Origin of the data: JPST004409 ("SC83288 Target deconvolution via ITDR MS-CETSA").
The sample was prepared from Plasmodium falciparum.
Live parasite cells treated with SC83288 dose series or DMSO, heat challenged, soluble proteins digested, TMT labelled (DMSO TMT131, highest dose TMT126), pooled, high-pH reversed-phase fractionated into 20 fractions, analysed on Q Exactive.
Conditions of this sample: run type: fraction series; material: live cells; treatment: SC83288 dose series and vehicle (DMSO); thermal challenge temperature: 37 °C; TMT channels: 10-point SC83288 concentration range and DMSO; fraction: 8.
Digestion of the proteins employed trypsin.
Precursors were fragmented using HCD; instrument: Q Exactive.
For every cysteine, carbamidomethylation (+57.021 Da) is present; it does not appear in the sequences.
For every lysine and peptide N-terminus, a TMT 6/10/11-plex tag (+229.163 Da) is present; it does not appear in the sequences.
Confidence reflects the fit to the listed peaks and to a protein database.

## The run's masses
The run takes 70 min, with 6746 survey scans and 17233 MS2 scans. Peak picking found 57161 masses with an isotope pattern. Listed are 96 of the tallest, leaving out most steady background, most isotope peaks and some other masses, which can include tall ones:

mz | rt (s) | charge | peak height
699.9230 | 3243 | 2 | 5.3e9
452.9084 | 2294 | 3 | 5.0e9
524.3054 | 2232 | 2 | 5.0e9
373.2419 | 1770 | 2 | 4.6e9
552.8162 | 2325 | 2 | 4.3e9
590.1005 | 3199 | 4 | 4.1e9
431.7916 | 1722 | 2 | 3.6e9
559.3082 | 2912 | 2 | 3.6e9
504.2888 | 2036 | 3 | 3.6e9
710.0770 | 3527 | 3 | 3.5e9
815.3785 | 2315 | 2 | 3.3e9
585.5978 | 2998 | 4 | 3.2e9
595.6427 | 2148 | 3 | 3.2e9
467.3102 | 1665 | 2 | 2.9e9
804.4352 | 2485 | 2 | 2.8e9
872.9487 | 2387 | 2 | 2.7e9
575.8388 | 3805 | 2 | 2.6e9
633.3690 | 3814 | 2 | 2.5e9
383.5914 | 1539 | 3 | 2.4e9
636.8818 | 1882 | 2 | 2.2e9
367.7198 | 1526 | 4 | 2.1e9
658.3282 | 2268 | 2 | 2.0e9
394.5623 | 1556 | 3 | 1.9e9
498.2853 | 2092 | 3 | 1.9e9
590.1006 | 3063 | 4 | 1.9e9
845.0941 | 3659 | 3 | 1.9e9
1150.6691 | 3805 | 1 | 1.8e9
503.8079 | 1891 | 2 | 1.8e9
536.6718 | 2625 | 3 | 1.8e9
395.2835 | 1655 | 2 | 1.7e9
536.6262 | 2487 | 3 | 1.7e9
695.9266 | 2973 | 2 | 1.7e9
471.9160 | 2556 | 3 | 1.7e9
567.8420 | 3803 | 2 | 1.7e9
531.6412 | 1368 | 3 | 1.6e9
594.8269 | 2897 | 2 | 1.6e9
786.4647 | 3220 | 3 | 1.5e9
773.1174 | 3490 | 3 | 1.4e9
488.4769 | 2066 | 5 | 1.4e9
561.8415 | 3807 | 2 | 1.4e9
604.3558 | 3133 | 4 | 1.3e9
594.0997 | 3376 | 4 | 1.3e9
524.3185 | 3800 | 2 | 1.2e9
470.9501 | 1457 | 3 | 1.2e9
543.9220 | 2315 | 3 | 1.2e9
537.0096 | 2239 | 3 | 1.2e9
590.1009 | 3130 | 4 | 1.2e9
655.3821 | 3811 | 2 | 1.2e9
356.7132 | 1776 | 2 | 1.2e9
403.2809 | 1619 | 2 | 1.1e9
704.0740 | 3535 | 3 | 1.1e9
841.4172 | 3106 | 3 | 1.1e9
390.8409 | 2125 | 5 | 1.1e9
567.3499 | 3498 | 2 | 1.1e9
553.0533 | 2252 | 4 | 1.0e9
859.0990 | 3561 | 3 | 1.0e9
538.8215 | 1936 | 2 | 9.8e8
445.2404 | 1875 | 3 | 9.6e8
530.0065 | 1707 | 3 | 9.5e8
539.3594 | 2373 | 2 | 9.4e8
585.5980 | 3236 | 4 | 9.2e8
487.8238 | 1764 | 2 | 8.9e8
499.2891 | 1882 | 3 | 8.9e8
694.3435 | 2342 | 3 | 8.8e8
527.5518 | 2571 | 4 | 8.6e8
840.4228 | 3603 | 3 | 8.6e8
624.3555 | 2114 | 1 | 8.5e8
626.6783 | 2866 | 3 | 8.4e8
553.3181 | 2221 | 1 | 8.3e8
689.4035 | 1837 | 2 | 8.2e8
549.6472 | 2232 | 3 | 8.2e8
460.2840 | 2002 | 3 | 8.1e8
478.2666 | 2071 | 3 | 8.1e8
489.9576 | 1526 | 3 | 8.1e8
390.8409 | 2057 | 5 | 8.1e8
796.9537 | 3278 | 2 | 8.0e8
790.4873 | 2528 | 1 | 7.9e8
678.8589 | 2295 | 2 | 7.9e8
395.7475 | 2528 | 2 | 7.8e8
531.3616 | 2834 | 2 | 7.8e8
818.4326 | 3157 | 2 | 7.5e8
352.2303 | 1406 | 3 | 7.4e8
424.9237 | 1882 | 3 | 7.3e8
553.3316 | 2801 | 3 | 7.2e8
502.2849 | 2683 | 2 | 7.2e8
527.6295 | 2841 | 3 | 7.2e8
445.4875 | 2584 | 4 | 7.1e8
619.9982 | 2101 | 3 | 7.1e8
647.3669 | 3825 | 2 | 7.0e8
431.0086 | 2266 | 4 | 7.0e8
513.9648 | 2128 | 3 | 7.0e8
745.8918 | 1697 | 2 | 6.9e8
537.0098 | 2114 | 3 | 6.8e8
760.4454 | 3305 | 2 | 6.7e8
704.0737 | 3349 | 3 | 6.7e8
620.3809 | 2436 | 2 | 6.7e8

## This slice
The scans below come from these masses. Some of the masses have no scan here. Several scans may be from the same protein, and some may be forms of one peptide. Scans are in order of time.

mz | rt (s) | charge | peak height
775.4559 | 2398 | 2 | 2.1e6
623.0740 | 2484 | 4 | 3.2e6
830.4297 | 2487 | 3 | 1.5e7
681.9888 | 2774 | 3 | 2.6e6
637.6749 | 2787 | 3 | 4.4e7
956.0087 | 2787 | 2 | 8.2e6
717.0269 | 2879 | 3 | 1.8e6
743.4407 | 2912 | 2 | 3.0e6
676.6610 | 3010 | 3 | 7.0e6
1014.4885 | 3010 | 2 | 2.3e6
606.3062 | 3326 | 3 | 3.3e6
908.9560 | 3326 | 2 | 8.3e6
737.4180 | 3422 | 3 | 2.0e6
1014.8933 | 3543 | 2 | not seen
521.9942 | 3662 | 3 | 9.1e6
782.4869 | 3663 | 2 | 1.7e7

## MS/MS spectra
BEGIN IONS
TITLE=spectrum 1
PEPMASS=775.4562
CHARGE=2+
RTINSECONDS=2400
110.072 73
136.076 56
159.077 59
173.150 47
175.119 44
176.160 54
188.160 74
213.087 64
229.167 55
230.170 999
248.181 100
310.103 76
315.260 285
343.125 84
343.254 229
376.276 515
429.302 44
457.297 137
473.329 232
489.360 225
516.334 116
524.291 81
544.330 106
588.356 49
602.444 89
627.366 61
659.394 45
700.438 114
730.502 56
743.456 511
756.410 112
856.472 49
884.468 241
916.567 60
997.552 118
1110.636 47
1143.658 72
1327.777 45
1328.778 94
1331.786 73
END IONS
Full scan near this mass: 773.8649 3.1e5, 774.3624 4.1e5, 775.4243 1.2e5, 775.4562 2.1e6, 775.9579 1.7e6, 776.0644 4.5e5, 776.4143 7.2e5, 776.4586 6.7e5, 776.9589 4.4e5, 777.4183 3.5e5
Fragment matches: 230.170 [tag ion], 315.260 [a1], 343.254 [b1], 376.276 [y1], 429.302 [a2], 457.297 [b2], 489.360 [y2], 516.334 [a3], 544.330 [b3], 602.444 [y3], 627.366 [b4-64], 730.502 [y4], 743.456 [precursor-64^2+], 756.410 [b5-64], 884.468 [b6-64], 997.552 [b7-64], 1110.636 [b8-64], 1143.658 [y8-64]
Candidate: INSM(+15.99)EQIIK (0.99)
From: Histone-arginine methyltransferase CARM1, putative (PF3D7_0811500, A0A5K1K956)

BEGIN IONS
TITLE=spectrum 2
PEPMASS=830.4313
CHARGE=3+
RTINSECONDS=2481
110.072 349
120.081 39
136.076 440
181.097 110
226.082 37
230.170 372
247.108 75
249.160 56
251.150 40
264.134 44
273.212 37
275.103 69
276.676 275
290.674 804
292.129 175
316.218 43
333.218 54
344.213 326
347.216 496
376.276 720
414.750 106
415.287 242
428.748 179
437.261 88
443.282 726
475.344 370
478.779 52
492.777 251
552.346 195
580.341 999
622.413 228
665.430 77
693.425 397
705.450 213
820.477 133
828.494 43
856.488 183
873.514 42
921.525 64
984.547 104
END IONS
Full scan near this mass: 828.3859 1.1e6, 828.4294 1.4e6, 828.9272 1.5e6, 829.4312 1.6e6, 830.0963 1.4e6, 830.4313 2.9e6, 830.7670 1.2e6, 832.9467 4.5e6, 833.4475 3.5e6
Fragment matches: 110.072 [imm H], 120.081 [imm F], 136.076 [imm Y], 230.170 [tag ion], 251.150 [internal-HL], 264.134 [internal-YQ-28], 290.674 [b3^2+], 292.129 [internal-YQ], 316.218 [a1], 344.213 [b1], 347.216 [b4^2+], 376.276 [y1], 415.287 [a2], 428.748 [b5^2+], 443.282 [b2], 475.344 [y2], 492.777 [b6^2+], 552.346 [a3], 580.341 [b3], 622.413 [y3], 665.430 [a4], 693.425 [b4], 705.450 [y4-64], 820.477 [y5-64], 828.494 [a5], 856.488 [b5], 921.525 [y6-64], 984.547 [b6]
Candidate: NVHLYQYQNNTDM(+15.99)FVK picked at isotope +1 (0.98)
From: Proteasome subunit beta (PF3D7_1470900, Q8IKC9)

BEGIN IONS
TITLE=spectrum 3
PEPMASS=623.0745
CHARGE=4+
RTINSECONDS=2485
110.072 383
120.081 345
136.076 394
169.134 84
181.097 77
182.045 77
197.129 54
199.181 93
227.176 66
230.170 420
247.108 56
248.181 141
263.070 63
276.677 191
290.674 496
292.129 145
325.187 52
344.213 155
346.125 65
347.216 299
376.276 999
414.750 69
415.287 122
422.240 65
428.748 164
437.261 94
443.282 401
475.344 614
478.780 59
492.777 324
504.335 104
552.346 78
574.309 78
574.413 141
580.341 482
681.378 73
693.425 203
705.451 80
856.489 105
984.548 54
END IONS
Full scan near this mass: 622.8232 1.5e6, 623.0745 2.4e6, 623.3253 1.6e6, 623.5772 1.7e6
Fragment matches: 110.072 [imm H], 120.081 [imm F], 136.076 [imm Y], 230.170 [tag ion], 263.070 [internal-DM(+15.99)], 290.674 [b3^2+], 292.129 [internal-YQ], 344.213 [b1], 347.216 [b4^2+], 376.276 [y1], 415.287 [a2], 428.748 [b5^2+], 443.282 [b2], 475.344 [y2], 492.777 [b6^2+], 552.346 [a3], 574.309 [b7^2+], 580.341 [b3], 693.425 [b4], 705.451 [y4-64], 856.489 [b5], 984.548 [b6]
Candidate: NVHLYQYQNNTDM(+15.99)FVK picked at isotope +1 (0.98)
From: Proteasome subunit beta (PF3D7_1470900, Q8IKC9)

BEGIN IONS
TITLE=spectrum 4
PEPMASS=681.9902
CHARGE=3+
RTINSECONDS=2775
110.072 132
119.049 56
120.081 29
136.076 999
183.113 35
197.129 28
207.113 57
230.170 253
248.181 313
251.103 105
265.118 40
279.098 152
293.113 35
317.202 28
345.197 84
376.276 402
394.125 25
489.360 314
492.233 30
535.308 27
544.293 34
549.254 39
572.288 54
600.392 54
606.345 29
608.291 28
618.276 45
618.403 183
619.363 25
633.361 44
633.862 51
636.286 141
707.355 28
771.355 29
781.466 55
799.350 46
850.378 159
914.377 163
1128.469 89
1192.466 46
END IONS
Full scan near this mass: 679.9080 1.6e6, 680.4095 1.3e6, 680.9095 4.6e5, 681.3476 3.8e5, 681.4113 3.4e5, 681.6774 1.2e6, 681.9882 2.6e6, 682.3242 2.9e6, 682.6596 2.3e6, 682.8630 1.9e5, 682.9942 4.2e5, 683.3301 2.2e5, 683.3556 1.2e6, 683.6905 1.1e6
Fragment matches: 136.076 [imm Y], 230.170 [tag ion], 251.103 [internal-SY], 265.118 [internal-YE-28], 279.098 [internal-YD], 293.113 [internal-YE], 317.202 [a1], 345.197 [b1], 376.276 [y1], 394.125 [internal-DYD], 489.360 [y2], 492.233 [b2], 549.254 [b3], 572.288 [b4-64], 600.392 [y3-18], 608.291 [a4], 618.276 [b4-18], 618.403 [y3], 636.286 [b4], 771.355 [a5], 781.466 [y4], 799.350 [b5], 850.378 [b6-64], 914.377 [b6], 1128.469 [b8-64], 1192.466 [b8]
Candidate: DM(+15.99)GSYDYDAYELK (0.99)
From: AMMECR1 domain-containing protein (PF3D7_1333400, C0H5F2)

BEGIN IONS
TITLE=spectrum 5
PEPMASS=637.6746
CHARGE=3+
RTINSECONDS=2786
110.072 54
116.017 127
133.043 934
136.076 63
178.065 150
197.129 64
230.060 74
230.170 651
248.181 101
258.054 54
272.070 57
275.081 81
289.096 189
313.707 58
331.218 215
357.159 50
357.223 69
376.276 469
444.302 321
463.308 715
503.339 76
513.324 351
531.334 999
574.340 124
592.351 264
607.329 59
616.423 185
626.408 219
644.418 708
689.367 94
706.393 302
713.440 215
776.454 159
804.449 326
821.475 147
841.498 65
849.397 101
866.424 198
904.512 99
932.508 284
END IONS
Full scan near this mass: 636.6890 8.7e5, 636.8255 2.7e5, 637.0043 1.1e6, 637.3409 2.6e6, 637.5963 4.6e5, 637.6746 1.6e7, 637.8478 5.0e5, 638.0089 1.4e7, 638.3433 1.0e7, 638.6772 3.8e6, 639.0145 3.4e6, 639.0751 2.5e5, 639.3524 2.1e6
Fragment matches: 133.043 [imm C(cam)], 230.170 [tag ion], 275.081 [internal-CN], 289.096 [internal-CQ], 331.218 [b1], 376.276 [y1], 444.302 [b2], 463.308 [y2], 503.339 [a3], 513.324 [b3-18], 531.334 [b3], 574.340 [y3-18], 592.351 [y3], 616.423 [a4], 626.408 [b4-18], 644.418 [b4], 689.367 [y4-17], 706.393 [y4], 776.454 [a5], 804.449 [b5], 849.397 [y5-17], 866.424 [y5], 904.512 [a6], 932.508 [b6]
Candidate: TLSLCQLCNESK (0.99)
From: methionine--tRNA ligase (PF3D7_1034900, Q8IJ60)

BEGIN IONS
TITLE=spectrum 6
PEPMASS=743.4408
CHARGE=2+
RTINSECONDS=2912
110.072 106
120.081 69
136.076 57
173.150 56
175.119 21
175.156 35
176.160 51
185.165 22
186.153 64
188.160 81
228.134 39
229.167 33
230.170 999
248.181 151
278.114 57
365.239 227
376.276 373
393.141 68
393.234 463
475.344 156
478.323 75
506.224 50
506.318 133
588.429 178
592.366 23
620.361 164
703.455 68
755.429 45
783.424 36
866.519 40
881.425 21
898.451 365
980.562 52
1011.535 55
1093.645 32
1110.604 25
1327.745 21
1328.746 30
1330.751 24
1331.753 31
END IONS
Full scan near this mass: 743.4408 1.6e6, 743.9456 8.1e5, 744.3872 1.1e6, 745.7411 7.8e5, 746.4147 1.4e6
Fragment matches: 136.076 [imm Y], 228.134 [internal-IN], 230.170 [tag ion], 278.114 [internal-NY], 365.239 [a1], 376.276 [y1], 393.141 [internal-NYD], 393.234 [b1], 475.344 [y2], 478.323 [a2], 506.224 [internal-INYD], 506.318 [b2], 588.429 [y3], 592.366 [a3], 620.361 [b3], 703.455 [y4], 755.429 [a4], 783.424 [b4], 866.519 [y5], 881.425 [b5-17], 898.451 [b5], 980.562 [y6], 1011.535 [b6], 1093.645 [y7], 1110.604 [b7]
Candidate: YINYDIVK (0.99)
From: Cullin-1, putative (PF3D7_0811000, Q8IAU5)

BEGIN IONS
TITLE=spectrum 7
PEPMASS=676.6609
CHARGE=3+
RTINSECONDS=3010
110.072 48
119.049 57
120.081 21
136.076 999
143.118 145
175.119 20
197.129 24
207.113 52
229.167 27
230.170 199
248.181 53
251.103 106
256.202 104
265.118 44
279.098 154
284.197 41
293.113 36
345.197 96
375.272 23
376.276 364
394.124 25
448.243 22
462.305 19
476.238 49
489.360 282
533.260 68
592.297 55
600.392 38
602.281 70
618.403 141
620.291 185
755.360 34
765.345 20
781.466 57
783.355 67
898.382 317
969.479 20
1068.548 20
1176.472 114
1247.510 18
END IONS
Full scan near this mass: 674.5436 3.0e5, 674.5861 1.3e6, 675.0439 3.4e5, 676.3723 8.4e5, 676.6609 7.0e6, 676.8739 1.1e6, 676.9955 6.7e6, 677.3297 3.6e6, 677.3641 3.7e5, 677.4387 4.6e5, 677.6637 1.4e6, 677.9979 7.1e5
Against scan 4, the neutral mass is about 15.99 Da lighter. Shared peaks include scan 4's b1, y1, y2, y3 and y4. Shifted by that mass: scan 4's b2 to 476.238, b3 to 533.260, b4 to 620.291, b5 to 783.355, b6 to 898.382.
Fragment matches: 136.076 [imm Y], 230.170 [tag ion], 251.103 [internal-SY], 265.118 [internal-YE-28], 279.098 [internal-YD], 293.113 [internal-YE], 345.197 [b1], 376.276 [y1], 394.124 [internal-DYD], 448.243 [a2], 476.238 [b2], 489.360 [y2], 533.260 [b3], 592.297 [a4], 600.392 [y3-18], 602.281 [b4-18], 618.403 [y3], 620.291 [b4], 755.360 [a5], 765.345 [b5-18], 781.466 [y4], 783.355 [b5], 898.382 [b6], 1176.472 [b8], 1247.510 [b9]
Candidate: DMGSYDYDAYELK (0.99)
From: AMMECR1 domain-containing protein (PF3D7_1333400, C0H5F2)

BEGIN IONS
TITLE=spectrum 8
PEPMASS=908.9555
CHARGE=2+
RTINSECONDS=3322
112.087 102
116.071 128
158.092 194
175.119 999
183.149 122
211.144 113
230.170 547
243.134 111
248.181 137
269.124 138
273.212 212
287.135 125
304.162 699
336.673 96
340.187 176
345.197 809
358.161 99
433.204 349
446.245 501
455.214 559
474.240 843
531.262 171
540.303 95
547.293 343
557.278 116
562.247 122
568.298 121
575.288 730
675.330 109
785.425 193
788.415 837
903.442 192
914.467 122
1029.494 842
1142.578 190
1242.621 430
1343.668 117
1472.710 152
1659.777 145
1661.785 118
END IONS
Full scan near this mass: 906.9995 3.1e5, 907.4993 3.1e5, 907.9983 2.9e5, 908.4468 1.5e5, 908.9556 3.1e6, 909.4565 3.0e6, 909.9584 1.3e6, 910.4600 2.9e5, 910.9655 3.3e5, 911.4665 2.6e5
Fragment matches: 112.087 [imm R-17], 158.092 [y1-17], 175.119 [y1], 183.149 [internal-PL-28], 211.144 [internal-PL], 230.170 [tag ion], 243.134 [internal-LE], 287.135 [y2-17], 304.162 [y2], 340.187 [internal-PLE], 345.197 [b1], 358.161 [internal-LED], 433.204 [y3], 446.245 [a2], 455.214 [internal-PLED], 474.240 [b2], 547.293 [a3], 557.278 [b3-18], 562.247 [y4], 568.298 [internal-PLEDI], 575.288 [b3], 675.330 [y5], 785.425 [b5], 788.415 [y6], 903.442 [y7], 914.467 [b6], 1029.494 [b7], 1142.578 [b8], 1242.621 [y10], 1343.668 [y11], 1472.710 [y12]
Candidate: DETPLEDIIEEER (0.99)
From: Translation machinery-associated protein 46, putative (PF3D7_1244800, Q8I4Y3)

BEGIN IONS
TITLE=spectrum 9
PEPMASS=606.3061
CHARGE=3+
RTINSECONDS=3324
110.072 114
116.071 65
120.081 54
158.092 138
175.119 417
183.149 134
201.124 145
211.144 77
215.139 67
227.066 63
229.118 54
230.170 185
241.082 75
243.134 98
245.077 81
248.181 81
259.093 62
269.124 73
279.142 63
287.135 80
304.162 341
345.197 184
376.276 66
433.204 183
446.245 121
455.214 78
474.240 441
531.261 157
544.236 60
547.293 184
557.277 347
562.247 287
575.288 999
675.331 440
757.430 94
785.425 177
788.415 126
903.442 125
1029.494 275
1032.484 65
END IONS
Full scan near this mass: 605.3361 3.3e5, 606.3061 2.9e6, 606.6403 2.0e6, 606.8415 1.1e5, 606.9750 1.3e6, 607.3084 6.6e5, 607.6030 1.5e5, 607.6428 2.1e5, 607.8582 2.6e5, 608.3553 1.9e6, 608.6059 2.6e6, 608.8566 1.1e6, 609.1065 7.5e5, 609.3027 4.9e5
Same neutral mass as scan 8, in a different charge state and at about the same time. Shared peaks include that scan's b7, y1, y2, y3, y4, y5, y6 and y7.
Fragment matches: 158.092 [y1-17], 175.119 [y1], 183.149 [internal-PL-28], 201.124 [internal-DI-28], 211.144 [internal-PL], 215.139 [internal-LE-28], 227.066 [internal-ED-18], 229.118 [internal-DI], 230.170 [tag ion], 241.082 [internal-EE-18], 243.134 [internal-LE], 245.077 [internal-ED], 259.093 [internal-EE], 287.135 [y2-17], 304.162 [y2], 345.197 [b1], 433.204 [y3], 446.245 [a2], 455.214 [internal-PLED], 474.240 [b2], 544.236 [y4-18], 547.293 [a3], 557.277 [b3-18], 562.247 [y4], 575.288 [b3], 675.331 [y5], 757.430 [a5], 785.425 [b5], 788.415 [y6], 903.442 [y7], 1029.494 [b7], 1032.484 [y8]
Candidate: DETPLEDIIEEER (0.99)
From: Translation machinery-associated protein 46, putative (PF3D7_1244800, Q8I4Y3)

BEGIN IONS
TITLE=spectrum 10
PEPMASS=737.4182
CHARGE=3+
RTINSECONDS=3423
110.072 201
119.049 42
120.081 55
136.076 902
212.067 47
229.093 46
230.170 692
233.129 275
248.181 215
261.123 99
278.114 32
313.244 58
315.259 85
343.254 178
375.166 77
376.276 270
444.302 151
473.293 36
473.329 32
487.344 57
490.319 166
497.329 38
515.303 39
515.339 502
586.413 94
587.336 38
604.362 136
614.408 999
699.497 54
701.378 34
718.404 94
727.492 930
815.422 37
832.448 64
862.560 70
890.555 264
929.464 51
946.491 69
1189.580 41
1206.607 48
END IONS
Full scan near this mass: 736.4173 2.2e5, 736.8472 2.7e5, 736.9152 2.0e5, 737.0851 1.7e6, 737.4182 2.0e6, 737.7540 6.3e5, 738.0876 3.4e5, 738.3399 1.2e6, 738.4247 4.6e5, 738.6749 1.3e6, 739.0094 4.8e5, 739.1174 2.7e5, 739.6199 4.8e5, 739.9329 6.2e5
Fragment matches: 136.076 [imm Y], 229.093 [internal-NN], 230.170 [tag ion], 233.129 [internal-PY-28], 261.123 [internal-PY], 278.114 [internal-YN], 315.259 [a1], 343.254 [b1], 375.166 [internal-PYN], 376.276 [y1], 444.302 [b2], 473.293 [y2-17], 487.344 [a3], 490.319 [y2], 497.329 [b3-18], 515.339 [b3], 586.413 [a4], 587.336 [y3-17], 604.362 [y3], 614.408 [b4], 699.497 [a5], 701.378 [y4-17], 718.404 [y4], 727.492 [b5], 815.422 [y5-17], 832.448 [y5], 862.560 [a6], 890.555 [b6], 929.464 [y6-17], 946.491 [y6], 1189.580 [y8-17], 1206.607 [y8]
Candidate: ITAVLYLPYNNNNNK picked at isotope +1 (0.99)
From: methionine--tRNA ligase (PF3D7_1034900, Q8IJ60)

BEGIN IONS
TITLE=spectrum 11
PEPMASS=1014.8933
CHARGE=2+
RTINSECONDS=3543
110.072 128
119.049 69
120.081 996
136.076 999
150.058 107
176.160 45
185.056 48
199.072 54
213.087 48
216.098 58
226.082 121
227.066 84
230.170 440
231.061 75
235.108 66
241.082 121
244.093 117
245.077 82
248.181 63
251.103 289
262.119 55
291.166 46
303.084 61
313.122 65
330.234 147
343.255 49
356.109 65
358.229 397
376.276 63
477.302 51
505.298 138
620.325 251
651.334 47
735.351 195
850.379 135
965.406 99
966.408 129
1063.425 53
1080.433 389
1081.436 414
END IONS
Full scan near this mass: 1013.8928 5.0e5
Fragment matches: 120.081 [imm F], 136.076 [imm Y], 150.058 [y1], 216.098 [internal-NE-28], 226.082 [internal-NE-18], 227.066 [internal-ED-18], 230.170 [tag ion], 231.061 [internal-DD], 244.093 [internal-NE], 245.077 [internal-ED], 262.119 [internal-FN], 313.122 [y2], 330.234 [a1], 358.229 [b1], 477.302 [a2], 505.298 [b2], 620.325 [b3], 735.351 [b4], 850.379 [b5], 965.406 [b6], 966.408 [b6 M+1], 1080.433 [b7], 1081.436 [b7 M+1]
Candidate: QFDDDDDFNEEDYM picked at isotope +2 (0.99)
From: Apoptosis-related protein (PF3D7_0909300, Q8I359)

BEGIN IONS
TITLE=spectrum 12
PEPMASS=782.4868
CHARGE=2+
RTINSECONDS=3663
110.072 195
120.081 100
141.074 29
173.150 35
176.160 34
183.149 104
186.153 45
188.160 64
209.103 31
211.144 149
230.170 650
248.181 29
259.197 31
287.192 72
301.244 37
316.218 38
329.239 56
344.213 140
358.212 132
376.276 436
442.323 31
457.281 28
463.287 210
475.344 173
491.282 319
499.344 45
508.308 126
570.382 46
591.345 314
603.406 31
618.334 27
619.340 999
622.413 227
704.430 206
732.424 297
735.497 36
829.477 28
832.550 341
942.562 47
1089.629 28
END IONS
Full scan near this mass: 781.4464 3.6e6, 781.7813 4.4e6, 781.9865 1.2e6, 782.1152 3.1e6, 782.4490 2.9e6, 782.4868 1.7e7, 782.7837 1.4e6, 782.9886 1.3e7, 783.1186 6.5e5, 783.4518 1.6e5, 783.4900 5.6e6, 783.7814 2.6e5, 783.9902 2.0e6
Fragment matches: 120.081 [imm F], 183.149 [internal-IP-28], 211.144 [internal-IP], 230.170 [tag ion], 259.197 [a1], 287.192 [b1], 316.218 [a2], 344.213 [b2], 358.212 [internal-PIF], 376.276 [y1], 457.281 [internal-PIFV], 463.287 [a3], 475.344 [y2], 491.282 [b3], 591.345 [a4], 619.340 [b4], 622.413 [y3], 704.430 [a5], 732.424 [b5], 735.497 [y4], 829.477 [b6], 832.550 [y5], 942.562 [b7], 1089.629 [b8]
Candidate: GGFQIPIFVK (0.99)
From: AMMECR1 domain-containing protein (PF3D7_1333400, C0H5F2)

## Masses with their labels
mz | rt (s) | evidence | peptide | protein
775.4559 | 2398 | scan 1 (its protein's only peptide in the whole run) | INSM(+15.99)EQIIK | Histone-arginine methyltransferase CARM1, putative (A0A5K1K956) (rests on one peptide)
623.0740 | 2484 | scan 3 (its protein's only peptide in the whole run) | NVHLYQYQNNTDM(+15.99)FVK picked at isotope +1 | Proteasome subunit beta (Q8IKC9) (rests on one peptide)
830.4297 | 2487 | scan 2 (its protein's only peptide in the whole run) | NVHLYQYQNNTDM(+15.99)FVK picked at isotope +1 | Proteasome subunit beta (Q8IKC9) (rests on one peptide)
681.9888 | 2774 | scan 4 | DM(+15.99)GSYDYDAYELK | AMMECR1 domain-containing protein (C0H5F2)
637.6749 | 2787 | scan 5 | TLSLCQLCNESK | methionine--tRNA ligase (Q8IJ60)
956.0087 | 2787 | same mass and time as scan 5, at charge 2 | TLSLCQLCNESK | methionine--tRNA ligase (Q8IJ60)
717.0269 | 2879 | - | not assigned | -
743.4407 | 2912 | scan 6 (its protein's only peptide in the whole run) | YINYDIVK | Cullin-1, putative (Q8IAU5) (rests on one peptide)
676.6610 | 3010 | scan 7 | DMGSYDYDAYELK | AMMECR1 domain-containing protein (C0H5F2)
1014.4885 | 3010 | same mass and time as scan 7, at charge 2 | DMGSYDYDAYELK | AMMECR1 domain-containing protein (C0H5F2)
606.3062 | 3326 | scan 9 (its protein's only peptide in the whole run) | DETPLEDIIEEER | Translation machinery-associated protein 46, putative (Q8I4Y3) (rests on one peptide)
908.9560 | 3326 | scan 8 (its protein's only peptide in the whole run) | DETPLEDIIEEER | Translation machinery-associated protein 46, putative (Q8I4Y3) (rests on one peptide)
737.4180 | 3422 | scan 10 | ITAVLYLPYNNNNNK picked at isotope +1 | methionine--tRNA ligase (Q8IJ60)
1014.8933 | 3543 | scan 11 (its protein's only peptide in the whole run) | QFDDDDDFNEEDYM picked at isotope +2 | Apoptosis-related protein (Q8I359) (rests on one peptide)
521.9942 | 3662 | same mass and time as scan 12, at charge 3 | GGFQIPIFVK | AMMECR1 domain-containing protein (C0H5F2)
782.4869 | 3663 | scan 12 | GGFQIPIFVK | AMMECR1 domain-containing protein (C0H5F2)

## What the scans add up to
- Scans 4, 7 and 12: 2 peptides of AMMECR1 domain-containing protein (PF3D7_1333400, C0H5F2). These scans cover residues 62-71 and 80-92 of its 238 residues.
- Scans 5 and 10: 2 peptides of methionine--tRNA ligase (PF3D7_1034900, Q8IJ60). These scans cover residues 578-589 and 764-778 of its 889 residues.